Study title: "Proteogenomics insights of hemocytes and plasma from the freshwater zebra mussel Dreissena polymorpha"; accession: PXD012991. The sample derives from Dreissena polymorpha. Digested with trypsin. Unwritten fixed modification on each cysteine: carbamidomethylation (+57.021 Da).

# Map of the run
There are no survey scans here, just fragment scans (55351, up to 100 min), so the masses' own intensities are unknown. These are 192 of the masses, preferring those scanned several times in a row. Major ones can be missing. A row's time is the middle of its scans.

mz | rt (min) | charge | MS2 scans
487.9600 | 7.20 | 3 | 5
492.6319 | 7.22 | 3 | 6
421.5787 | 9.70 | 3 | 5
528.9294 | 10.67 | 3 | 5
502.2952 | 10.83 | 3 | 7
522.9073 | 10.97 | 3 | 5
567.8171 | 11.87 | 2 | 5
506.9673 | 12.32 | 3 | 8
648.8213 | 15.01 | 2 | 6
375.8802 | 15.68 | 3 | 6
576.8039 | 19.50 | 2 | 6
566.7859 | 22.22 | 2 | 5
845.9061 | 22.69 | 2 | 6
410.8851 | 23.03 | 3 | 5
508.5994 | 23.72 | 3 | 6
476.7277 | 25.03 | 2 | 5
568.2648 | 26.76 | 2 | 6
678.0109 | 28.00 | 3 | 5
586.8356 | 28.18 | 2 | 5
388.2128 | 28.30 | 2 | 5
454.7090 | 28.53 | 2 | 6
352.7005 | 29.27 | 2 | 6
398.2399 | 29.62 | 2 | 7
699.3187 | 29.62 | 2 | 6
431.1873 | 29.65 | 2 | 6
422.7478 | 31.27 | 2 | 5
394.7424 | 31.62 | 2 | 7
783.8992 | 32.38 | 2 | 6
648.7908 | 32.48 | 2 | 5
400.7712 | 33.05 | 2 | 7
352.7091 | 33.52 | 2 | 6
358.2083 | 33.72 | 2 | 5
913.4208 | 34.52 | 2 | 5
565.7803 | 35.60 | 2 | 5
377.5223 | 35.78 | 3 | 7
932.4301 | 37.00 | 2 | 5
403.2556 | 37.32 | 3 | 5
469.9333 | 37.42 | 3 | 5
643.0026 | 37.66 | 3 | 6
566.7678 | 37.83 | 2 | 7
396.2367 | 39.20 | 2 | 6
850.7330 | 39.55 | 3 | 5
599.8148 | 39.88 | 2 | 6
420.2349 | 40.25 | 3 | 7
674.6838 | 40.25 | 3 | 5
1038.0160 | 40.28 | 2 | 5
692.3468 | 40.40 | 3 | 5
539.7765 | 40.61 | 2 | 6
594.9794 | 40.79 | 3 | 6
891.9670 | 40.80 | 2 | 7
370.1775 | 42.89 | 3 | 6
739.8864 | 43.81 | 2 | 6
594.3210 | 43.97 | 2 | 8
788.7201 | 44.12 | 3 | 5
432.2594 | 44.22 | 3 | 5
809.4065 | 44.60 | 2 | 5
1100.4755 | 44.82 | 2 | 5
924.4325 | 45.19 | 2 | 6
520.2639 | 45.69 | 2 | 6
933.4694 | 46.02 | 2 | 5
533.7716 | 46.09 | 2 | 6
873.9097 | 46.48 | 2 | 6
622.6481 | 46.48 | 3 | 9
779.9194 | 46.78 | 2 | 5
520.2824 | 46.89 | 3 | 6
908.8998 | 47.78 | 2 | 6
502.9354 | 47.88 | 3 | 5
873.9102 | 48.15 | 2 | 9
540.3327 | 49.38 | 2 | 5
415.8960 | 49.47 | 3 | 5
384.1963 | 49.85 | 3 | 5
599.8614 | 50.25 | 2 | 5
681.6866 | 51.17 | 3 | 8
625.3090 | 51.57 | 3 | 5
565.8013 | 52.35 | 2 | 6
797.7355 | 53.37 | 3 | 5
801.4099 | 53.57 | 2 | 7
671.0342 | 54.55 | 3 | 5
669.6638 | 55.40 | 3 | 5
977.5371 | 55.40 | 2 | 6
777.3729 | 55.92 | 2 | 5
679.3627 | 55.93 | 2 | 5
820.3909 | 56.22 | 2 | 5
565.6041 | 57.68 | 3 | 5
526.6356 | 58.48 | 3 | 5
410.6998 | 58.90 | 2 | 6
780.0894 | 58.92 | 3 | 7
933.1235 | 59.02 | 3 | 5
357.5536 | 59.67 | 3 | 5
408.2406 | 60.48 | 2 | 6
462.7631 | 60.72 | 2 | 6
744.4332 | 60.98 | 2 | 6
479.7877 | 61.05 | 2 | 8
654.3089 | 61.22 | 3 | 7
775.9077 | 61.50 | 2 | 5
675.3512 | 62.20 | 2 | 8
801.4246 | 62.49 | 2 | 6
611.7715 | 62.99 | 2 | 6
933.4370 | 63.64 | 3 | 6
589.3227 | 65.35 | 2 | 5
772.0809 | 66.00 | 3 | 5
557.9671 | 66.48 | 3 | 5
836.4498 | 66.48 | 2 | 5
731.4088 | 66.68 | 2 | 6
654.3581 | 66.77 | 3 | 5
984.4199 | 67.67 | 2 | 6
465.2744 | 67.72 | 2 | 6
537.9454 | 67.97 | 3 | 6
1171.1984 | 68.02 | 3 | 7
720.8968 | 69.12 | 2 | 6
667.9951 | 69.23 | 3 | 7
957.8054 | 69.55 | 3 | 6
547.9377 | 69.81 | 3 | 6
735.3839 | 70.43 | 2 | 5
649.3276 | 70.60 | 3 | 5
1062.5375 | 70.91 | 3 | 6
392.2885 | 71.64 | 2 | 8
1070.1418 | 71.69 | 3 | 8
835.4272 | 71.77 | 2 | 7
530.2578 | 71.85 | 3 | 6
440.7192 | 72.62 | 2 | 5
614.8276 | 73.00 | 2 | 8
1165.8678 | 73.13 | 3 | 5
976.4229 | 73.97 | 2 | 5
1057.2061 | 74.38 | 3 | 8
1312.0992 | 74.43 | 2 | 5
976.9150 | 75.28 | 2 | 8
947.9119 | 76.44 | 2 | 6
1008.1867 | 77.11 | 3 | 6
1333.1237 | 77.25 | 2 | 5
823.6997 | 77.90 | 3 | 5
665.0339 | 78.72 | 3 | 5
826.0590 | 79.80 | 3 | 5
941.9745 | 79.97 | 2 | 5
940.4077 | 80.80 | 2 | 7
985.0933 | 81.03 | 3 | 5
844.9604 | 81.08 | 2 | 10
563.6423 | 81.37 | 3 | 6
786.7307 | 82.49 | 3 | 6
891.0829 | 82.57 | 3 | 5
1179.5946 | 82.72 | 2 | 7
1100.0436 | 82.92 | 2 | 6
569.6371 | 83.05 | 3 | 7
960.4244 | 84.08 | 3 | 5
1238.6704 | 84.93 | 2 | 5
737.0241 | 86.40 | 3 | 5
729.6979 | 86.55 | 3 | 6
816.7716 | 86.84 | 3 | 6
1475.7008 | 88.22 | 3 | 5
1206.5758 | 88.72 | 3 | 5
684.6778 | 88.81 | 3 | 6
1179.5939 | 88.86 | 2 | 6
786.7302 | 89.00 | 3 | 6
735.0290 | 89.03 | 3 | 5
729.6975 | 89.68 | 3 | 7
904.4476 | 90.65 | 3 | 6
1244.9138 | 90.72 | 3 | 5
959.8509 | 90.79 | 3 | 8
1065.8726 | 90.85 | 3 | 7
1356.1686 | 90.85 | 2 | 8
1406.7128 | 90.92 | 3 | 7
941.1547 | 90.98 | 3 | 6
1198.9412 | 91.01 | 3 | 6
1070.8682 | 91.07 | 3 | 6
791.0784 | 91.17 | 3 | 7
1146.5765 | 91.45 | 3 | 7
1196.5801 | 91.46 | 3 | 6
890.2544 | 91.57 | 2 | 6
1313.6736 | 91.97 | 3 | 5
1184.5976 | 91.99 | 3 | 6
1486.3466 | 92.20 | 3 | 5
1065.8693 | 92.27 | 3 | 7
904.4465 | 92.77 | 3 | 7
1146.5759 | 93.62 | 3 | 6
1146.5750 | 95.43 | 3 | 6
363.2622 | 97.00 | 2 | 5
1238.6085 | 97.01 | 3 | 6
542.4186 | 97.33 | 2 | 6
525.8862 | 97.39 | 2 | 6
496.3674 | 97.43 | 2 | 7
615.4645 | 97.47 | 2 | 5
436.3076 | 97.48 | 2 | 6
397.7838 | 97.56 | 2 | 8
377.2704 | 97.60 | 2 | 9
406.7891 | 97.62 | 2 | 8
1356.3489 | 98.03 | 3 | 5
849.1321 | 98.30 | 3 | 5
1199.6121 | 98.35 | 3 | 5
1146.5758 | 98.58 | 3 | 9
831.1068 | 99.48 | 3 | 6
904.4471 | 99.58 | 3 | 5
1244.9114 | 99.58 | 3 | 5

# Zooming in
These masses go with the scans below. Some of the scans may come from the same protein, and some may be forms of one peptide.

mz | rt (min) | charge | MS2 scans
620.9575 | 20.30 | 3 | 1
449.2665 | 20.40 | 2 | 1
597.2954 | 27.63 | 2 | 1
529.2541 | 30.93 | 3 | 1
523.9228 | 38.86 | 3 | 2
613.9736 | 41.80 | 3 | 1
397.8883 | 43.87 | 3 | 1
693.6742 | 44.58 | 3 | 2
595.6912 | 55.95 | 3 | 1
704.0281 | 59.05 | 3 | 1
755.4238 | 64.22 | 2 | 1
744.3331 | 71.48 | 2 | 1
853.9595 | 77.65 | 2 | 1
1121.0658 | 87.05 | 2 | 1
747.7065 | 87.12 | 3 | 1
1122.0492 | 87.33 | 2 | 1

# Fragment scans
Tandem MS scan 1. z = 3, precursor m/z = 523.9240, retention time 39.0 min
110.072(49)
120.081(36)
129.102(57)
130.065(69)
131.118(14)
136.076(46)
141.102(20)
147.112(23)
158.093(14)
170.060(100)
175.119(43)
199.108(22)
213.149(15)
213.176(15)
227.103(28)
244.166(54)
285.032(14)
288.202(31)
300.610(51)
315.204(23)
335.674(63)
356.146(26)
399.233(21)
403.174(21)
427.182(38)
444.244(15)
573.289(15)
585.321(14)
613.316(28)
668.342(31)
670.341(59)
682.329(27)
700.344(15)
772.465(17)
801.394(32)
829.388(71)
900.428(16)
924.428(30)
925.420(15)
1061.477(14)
Annotation: 147.11 -> y1+, 244.17 -> y2+, 315.20 -> y3+, 444.24 -> y4+, 573.29 -> y5+, 670.34 -> y6+, 335.67 -> y6++, 403.17 -> b3+, 613.32 -> b5+, 700.34 -> b6+, 829.39 -> b7+, 900.43 -> b8+, 129.10 -> y1-H2O+, 682.33 -> b6-H2O+, 585.32 -> a5+, 801.39 -> a7+, 356.15 -> int PEE, 427.18 -> int EAPE
Best candidate: DMRPLSEAPEEAPK (0.99)
Source protein: Uncharacterized protein (DPMN_111328, A0A9D4KE85)

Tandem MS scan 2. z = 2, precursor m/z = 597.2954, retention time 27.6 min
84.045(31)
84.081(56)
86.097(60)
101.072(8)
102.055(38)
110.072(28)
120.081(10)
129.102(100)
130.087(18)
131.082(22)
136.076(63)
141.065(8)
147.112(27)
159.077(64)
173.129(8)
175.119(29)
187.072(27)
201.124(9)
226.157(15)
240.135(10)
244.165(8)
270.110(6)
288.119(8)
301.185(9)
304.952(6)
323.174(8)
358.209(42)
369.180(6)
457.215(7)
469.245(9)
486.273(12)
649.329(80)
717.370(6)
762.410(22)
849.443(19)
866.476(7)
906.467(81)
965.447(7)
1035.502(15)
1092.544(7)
Annotation: 147.11 -> y1+, 244.17 -> y2+, 301.19 -> y3+, 358.21 -> y4+, 486.27 -> y5+, 649.33 -> y6+, 762.41 -> y7+, 849.44 -> y8+, 906.47 -> y9+, 1035.50 -> y10+, 1092.54 -> y11+, 159.08 -> b2+, 288.12 -> b3+, 129.10 -> y1-H2O+, 130.09 -> y1-NH3+, 226.16 -> y2-H2O+, 469.25 -> y5-NH3+, 141.07 -> b2-H2O+, 270.11 -> b3-H2O+, 131.08 -> a2+, 173.13 -> int SI-CO, 187.07 -> int GE, 201.12 -> int SI, 84.05 -> immonium E-H2O, 84.08 -> immonium K-NH3, 86.10 -> immonium L/I, 101.07 -> immonium Q, 102.06 -> immonium E, 136.08 -> immonium Y
Best candidate: TGEGSIYQGGPK (0.99)
Source protein: Peroxisomal multifunctional enzyme type 2 (DPMN_113046, A0A9D4KHP8)

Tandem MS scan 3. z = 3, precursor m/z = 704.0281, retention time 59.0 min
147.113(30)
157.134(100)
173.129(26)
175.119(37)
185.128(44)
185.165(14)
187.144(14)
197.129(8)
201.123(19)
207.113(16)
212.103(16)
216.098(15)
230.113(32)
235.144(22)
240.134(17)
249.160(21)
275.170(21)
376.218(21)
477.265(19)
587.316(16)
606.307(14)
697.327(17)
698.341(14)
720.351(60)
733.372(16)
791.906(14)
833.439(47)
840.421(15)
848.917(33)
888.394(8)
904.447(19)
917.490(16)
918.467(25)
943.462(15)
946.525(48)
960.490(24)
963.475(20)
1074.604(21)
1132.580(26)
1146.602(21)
Annotation: 147.11 -> y1+, 275.17 -> y3+, 376.22 -> y4+, 477.27 -> y5+, 606.31 -> y6+, 720.35 -> y7+, 833.44 -> y8+, 946.53 -> y9+, 1074.60 -> y10+, 791.91 -> y14++, 848.92 -> y15++, 963.48 -> y17++, 185.13 -> b2+, 918.47 -> b16++, 201.12 -> y2-NH3+, 840.42 -> y15-NH3++, 904.45 -> y16-NH3++, 157.13 -> a2+, 698.34 -> p-NH3+++, 212.10 -> int TQ-H2O, 216.10 -> int NT, 230.11 -> int TQ
Best candidate: ALTQNTDYEKLINETTGAK (0.99)
Source protein: Mitochondrial proton/calcium exchanger protein (DPMN_163735, A0A9D4ETU7)

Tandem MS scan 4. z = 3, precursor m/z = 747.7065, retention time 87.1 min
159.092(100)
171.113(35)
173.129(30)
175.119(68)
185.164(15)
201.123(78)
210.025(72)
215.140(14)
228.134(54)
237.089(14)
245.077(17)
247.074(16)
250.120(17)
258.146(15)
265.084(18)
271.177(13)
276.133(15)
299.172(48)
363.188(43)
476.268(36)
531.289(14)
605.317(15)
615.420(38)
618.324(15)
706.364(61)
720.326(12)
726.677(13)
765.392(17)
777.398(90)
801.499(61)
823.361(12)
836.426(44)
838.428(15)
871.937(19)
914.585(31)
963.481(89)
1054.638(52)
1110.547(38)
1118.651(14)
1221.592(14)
Annotation: 363.19 -> y3+, 476.27 -> y4+, 605.32 -> y5+, 706.36 -> y6+, 777.40 -> y7+, 963.48 -> y8+, 1110.55 -> y9+, 171.11 -> b2+, 228.13 -> b3+, 299.17 -> b4+, 258.15 -> y2-H2O+, 1221.59 -> y10-NH3+, 838.43 -> b9-H2O+, 271.18 -> a4+, 173.13 -> int TV-CO, 201.12 -> int TV, 215.14 -> int IT, 245.08 -> int DE, 276.13 -> int FQ, 159.09 -> immonium W
Best candidate: AVGAITVDEFQFWATELSEK (0.99)
Source protein: Uncharacterized protein (DPMN_186670, A0A9D4DQ24)

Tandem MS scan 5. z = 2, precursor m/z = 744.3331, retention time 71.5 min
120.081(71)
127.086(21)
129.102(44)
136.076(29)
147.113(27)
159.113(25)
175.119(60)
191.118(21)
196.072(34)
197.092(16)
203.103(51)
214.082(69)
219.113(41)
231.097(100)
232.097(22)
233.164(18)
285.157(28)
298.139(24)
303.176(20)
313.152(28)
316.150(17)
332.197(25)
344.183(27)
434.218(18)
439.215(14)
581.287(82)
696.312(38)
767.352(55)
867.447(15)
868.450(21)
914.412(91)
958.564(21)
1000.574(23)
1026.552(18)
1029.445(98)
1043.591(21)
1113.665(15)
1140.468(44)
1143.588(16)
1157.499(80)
Annotation: 175.12 -> y1+, 303.18 -> y2+, 434.22 -> y3+, 581.29 -> y4+, 696.31 -> y5+, 767.35 -> y6+, 914.41 -> y7+, 1029.45 -> y8+, 1157.50 -> y9+, 232.10 -> b3+, 1140.47 -> y9-NH3+, 214.08 -> b3-H2O+, 313.15 -> b4-H2O+, 191.12 -> int FA-CO, 219.11 -> int FA, 120.08 -> immonium F
Best candidate: GSSVQDFADFMQR (0.99)
Source protein: Mitochondrial proton/calcium exchanger protein (DPMN_163735, A0A9D4ETU7)

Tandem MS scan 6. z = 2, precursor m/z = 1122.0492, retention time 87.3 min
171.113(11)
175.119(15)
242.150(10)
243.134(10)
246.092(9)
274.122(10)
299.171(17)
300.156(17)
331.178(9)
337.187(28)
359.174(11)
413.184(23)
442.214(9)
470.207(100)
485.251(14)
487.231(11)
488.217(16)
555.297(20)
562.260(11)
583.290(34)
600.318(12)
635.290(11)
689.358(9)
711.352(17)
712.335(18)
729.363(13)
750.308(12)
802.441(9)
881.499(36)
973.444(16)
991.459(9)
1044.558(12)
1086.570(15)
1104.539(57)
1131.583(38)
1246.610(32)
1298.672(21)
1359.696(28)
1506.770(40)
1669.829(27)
Annotation: 175.12 -> y1+, 485.25 -> y3+, 881.50 -> y7+, 1044.56 -> y8+, 1131.58 -> y9+, 1246.61 -> y10+, 1359.70 -> y11+, 1506.77 -> y12+, 1669.83 -> y13+
Best candidate: LTNNMYFLDSYPLSVFYR (0.99)
Source protein: Uncharacterized protein (DPMN_186670, A0A9D4DQ24)

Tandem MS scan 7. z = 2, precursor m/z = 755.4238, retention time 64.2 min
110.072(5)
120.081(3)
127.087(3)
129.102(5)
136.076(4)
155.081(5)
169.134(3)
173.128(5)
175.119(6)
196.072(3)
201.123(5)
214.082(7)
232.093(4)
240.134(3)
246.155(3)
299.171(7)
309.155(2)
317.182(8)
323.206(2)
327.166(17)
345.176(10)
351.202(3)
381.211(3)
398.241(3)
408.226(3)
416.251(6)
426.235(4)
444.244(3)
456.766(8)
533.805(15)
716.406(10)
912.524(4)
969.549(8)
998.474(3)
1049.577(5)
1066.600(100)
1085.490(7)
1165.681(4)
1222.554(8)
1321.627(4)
Annotation: 175.12 -> y1+, 716.41 -> y7+, 912.52 -> y9+, 456.77 -> y9++, 969.55 -> y10+, 1066.60 -> y11+, 533.81 -> y11++, 1165.68 -> y12+, 232.09 -> b3+, 345.18 -> b4+, 444.24 -> b5+, 1049.58 -> y11-NH3+, 214.08 -> b3-H2O+, 327.17 -> b4-H2O+, 426.24 -> b5-H2O+, 317.18 -> a4+, 416.25 -> a5+, 127.09 -> int PG-CO, 155.08 -> int PG, 173.13 -> int SL-CO, 201.12 -> int SL, 351.20 -> int VPGP, 408.23 -> int PGPVG
Best candidate: GSSLVPGPVGNAVSLR (0.90)
Source protein: Uncharacterized protein (DPMN_186670, A0A9D4DQ24)

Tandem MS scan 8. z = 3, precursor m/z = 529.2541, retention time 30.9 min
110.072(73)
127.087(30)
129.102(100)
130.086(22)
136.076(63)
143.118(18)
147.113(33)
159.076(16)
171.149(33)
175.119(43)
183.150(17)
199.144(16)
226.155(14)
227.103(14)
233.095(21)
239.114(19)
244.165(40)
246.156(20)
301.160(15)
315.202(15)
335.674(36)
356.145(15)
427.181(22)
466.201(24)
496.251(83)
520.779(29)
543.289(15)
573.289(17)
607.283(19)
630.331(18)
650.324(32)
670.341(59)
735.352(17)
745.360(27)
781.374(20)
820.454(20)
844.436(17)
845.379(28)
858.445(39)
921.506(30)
Relative to scan 1, the neutral mass is about 15.99 Da heavier. Recurring here: scan 1's y1+, y2+, y3+, y5+, y6+ and y6++. Shifted by that mass: that scan's b7+ to 845.38.
Annotation: 147.11 -> y1+, 244.17 -> y2+, 315.20 -> y3+, 573.29 -> y5+, 670.34 -> y6+, 335.67 -> y6++, 845.38 -> b7+, 129.10 -> y1-H2O+, 130.09 -> y1-NH3+, 226.16 -> y2-H2O+, 356.15 -> int PEE, 427.18 -> int EAPE
Best candidate: DM[+15.9949]RPLSEAPEEAPK (0.90)
Source protein: Uncharacterized protein (DPMN_111328, A0A9D4KE85)

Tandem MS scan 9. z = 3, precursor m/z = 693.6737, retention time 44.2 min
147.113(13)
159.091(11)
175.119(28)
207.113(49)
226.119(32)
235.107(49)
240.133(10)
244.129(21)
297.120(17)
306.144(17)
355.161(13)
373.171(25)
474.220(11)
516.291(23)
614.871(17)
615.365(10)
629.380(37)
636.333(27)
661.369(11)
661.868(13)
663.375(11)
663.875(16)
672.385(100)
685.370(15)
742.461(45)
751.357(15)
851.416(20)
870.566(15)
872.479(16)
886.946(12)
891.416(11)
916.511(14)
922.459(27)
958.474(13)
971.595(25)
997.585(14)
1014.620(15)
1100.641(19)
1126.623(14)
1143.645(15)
Annotation: 175.12 -> y1+, 636.33 -> y10++, 751.36 -> y12++, 851.42 -> y14++, 922.46 -> y16++, 235.11 -> b2+, 306.14 -> b3+, 207.11 -> a2+, 226.12 -> int AAT-H2O, 244.13 -> int AAT
Best candidate: YAAATVDDLHLYNGDRQR with an M+1 precursor (0.90)
Source protein: Uncharacterized protein (DPMN_186670, A0A9D4DQ24)

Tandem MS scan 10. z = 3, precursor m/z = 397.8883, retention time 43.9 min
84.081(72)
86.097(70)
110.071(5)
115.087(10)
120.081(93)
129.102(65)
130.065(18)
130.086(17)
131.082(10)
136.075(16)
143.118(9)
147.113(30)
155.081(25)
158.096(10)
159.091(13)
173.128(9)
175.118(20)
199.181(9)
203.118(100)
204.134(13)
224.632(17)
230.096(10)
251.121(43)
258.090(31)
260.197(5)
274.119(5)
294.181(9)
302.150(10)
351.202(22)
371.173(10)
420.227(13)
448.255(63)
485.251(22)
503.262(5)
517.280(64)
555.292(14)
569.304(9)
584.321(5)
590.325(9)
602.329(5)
Annotation: 147.11 -> y1+, 294.18 -> y2+, 351.20 -> y3+, 448.26 -> y4+, 224.63 -> y4++, 590.33 -> y6+, 503.26 -> b4+, 602.33 -> b5+, 129.10 -> y1-H2O+, 130.09 -> y1-NH3+, 485.25 -> b4-H2O+, 584.32 -> b5-H2O+, 302.15 -> int PGF, 84.08 -> immonium K-NH3, 120.08 -> immonium F, 159.09 -> immonium W
Best candidate: KSWTVAAPGFK (0.99)
Source protein: Uncharacterized protein (DPMN_186670, A0A9D4DQ24)

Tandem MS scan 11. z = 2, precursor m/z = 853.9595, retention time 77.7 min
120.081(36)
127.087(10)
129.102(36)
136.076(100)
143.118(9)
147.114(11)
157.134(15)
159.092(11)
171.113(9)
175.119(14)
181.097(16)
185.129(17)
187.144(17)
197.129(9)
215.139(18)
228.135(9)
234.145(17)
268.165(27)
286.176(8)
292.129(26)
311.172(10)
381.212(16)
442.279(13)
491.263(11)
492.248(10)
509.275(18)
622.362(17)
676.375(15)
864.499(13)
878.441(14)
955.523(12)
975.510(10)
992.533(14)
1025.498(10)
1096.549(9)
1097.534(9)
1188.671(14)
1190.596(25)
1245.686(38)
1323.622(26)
Annotation: 147.11 -> y1+, 234.15 -> y2+, 381.21 -> y3+, 509.28 -> y4+, 622.36 -> y5+, 864.50 -> y7+, 992.53 -> y8+, 1188.67 -> y10+, 1245.69 -> y11+, 171.11 -> b2+, 129.10 -> y1-H2O+, 491.26 -> y4-H2O+, 492.25 -> y4-NH3+, 975.51 -> y8-NH3+, 143.12 -> a2+, 197.13 -> int PV, 228.14 -> int VQ, 292.13 -> int YQ, 120.08 -> immonium F, 136.08 -> immonium Y
Best candidate: GLYQGPVQEIIQFSK (0.99)
Source protein: Uncharacterized protein (DPMN_186670, A0A9D4DQ24)

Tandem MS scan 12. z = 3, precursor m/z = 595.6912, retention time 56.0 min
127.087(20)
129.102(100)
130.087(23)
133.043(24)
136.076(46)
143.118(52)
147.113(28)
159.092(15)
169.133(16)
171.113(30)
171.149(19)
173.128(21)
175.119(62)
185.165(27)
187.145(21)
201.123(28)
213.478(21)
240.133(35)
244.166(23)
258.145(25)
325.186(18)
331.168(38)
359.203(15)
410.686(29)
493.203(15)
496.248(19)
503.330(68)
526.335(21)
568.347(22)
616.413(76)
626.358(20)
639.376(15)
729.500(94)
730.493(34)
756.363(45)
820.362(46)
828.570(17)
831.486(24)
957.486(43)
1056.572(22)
Annotation: 175.12 -> y1+, 503.33 -> y4+, 616.41 -> y5+, 729.50 -> y6+, 828.57 -> y7+, 526.34 -> b5+, 1056.57 -> b10+
Best candidate: KGNLISTNEVLLSLKR (0.90)
Source protein: Mitochondrial proton/calcium exchanger protein (DPMN_163735, A0A9D4ETU7)

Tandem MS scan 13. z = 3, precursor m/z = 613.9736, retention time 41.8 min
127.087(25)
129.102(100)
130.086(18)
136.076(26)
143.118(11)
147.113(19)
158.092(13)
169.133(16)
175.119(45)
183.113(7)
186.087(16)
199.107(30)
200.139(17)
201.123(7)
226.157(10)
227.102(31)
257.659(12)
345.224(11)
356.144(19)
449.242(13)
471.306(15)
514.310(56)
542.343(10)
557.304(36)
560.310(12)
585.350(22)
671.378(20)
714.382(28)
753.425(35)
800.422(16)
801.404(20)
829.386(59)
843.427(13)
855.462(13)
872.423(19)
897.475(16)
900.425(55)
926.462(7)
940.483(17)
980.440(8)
Annotation: 175.12 -> y1+, 514.31 -> y4+, 257.66 -> y4++, 585.35 -> y5+, 843.43 -> y7+, 940.48 -> y8+, 829.39 -> b7+, 900.43 -> b8+, 158.09 -> y1-NH3+, 356.14 -> int PEE
Best candidate: DMRPLSEAPEEAPK[+43.0058]AR (0.40) / none of these (0.60)
Source protein: Uncharacterized protein (DPMN_111328, A0A9D4KE85), if the peptide is right

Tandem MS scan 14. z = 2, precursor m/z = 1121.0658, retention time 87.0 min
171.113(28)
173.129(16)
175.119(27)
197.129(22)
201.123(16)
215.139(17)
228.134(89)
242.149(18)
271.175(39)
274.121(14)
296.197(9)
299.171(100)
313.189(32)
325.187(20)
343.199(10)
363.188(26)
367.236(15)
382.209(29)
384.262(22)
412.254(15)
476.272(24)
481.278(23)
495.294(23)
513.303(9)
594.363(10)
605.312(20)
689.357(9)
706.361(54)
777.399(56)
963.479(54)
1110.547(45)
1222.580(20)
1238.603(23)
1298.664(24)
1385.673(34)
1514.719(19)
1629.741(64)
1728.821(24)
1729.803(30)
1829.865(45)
Same neutral mass as scan 4, in a different charge state and at about the same time. Shared peaks include that scan's b4+, y3+, y4+, y5+, y6+, y7+, y8+ and y9+.
Annotation: 363.19 -> y3+, 476.27 -> y4+, 605.31 -> y5+, 706.36 -> y6+, 777.40 -> y7+, 963.48 -> y8+, 1110.55 -> y9+, 1238.60 -> y10+, 1385.67 -> y11+, 1514.72 -> y12+, 1629.74 -> y13+, 1728.82 -> y14+, 1829.87 -> y15+, 171.11 -> b2+, 228.13 -> b3+, 299.17 -> b4+, 412.25 -> b5+, 513.30 -> b6+, 495.29 -> b6-H2O+, 594.36 -> b7-H2O+, 271.18 -> a4+, 384.26 -> a5+, 173.13 -> int TV-CO, 197.13 -> int IT-H2O, 201.12 -> int TV, 215.14 -> int IT, 242.15 -> int GAI, 343.20 -> int GAIT
Best candidate: AVGAITVDEFQFWATELSEK (0.90)
Source protein: Uncharacterized protein (DPMN_186670, A0A9D4DQ24)

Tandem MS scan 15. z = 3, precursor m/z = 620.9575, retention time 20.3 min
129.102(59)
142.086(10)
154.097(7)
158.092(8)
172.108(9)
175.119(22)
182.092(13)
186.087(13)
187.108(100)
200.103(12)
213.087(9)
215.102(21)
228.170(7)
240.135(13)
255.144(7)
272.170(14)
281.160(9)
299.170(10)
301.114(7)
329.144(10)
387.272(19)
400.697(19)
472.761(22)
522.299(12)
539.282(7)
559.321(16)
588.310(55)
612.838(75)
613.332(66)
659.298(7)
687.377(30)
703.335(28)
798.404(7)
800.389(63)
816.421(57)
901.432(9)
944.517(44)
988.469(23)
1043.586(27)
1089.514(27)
Annotation: 175.12 -> y1+, 272.17 -> y2+, 588.31 -> y5+, 703.34 -> y6+, 800.39 -> y7+, 400.70 -> y7++, 901.43 -> y8+, 988.47 -> y9+, 1089.51 -> y10+, 215.10 -> b2+, 329.14 -> b3+, 158.09 -> y1-NH3+, 255.14 -> y2-NH3+, 187.11 -> a2+, 186.09 -> int NA, 213.09 -> int PD, 301.11 -> int NAD
Best candidate: DVNADEKTSTPDSTQPR (0.99)
Source protein: Uncharacterized protein (DPMN_186670, A0A9D4DQ24)

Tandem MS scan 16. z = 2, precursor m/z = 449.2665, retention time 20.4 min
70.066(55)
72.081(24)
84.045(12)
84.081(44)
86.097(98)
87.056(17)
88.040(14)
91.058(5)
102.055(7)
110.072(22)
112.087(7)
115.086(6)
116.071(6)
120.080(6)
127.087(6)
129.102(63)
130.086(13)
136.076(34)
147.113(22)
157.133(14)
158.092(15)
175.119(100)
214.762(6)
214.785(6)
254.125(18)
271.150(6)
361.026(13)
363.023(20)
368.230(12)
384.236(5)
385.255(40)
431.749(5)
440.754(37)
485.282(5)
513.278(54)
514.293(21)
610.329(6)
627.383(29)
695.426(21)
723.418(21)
Annotation: 175.12 -> y1+, 385.26 -> y3+, 514.29 -> y4+, 627.38 -> y5+, 271.15 -> b2+, 384.24 -> b3+, 513.28 -> b4+, 610.33 -> b5+, 723.42 -> b6+, 158.09 -> y1-NH3+, 368.23 -> y3-NH3+, 254.13 -> b2-NH3+, 87.06 -> a1+, 485.28 -> a4+, 440.75 -> p-NH3++, 70.07 -> immonium P, 84.05 -> immonium E-H2O, 86.10 -> immonium L/I, 102.06 -> immonium E, 112.09 -> immonium R-NH3
Best candidate: NRLEPIR (0.99)
Source protein: Uncharacterized protein (DPMN_186670, A0A9D4DQ24)

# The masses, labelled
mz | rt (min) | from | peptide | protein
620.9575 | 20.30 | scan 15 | DVNADEKTSTPDSTQPR | Uncharacterized protein (A0A9D4DQ24)
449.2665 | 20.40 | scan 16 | NRLEPIR | Uncharacterized protein (A0A9D4DQ24)
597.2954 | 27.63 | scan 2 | TGEGSIYQGGPK | Peroxisomal multifunctional enzyme type 2 (A0A9D4KHP8)
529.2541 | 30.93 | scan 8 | DM[+15.9949]RPLSEAPEEAPK | Uncharacterized protein (A0A9D4KE85)
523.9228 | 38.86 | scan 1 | DMRPLSEAPEEAPK | Uncharacterized protein (A0A9D4KE85)
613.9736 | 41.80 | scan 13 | DMRPLSEAPEEAPK[+43.0058]AR (only a guess) | Uncharacterized protein (A0A9D4KE85), if the peptide is right
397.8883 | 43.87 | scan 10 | KSWTVAAPGFK | Uncharacterized protein (A0A9D4DQ24)
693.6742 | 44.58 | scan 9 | YAAATVDDLHLYNGDRQR with an M+1 precursor | Uncharacterized protein (A0A9D4DQ24)
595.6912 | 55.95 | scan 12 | KGNLISTNEVLLSLKR | Mitochondrial proton/calcium exchanger protein (A0A9D4ETU7)
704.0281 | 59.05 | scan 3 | ALTQNTDYEKLINETTGAK | Mitochondrial proton/calcium exchanger protein (A0A9D4ETU7)
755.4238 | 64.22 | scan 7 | GSSLVPGPVGNAVSLR | Uncharacterized protein (A0A9D4DQ24)
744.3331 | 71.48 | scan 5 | GSSVQDFADFMQR | Mitochondrial proton/calcium exchanger protein (A0A9D4ETU7)
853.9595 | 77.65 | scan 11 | GLYQGPVQEIIQFSK | Uncharacterized protein (A0A9D4DQ24)
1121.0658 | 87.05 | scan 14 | AVGAITVDEFQFWATELSEK | Uncharacterized protein (A0A9D4DQ24)
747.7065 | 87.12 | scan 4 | AVGAITVDEFQFWATELSEK | Uncharacterized protein (A0A9D4DQ24)
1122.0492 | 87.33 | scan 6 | LTNNMYFLDSYPLSVFYR | Uncharacterized protein (A0A9D4DQ24)

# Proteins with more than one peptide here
- Scans 3, 5 and 12: 3 peptides of Mitochondrial proton/calcium exchanger protein (DPMN_163735, A0A9D4ETU7). These scans cover residues 320-332, 682-700 and 756-771 of its 865 residues.
- Scans 4, 6, 7, 9, 10, 11, 14, 15 and 16: 8 peptides of Uncharacterized protein (DPMN_186670, A0A9D4DQ24). These scans cover residues 218-237, 425-442, 473-479, 605-621, 909-924, 1082-1096, 1166-1183 and 1196-1206 of its 1428 residues.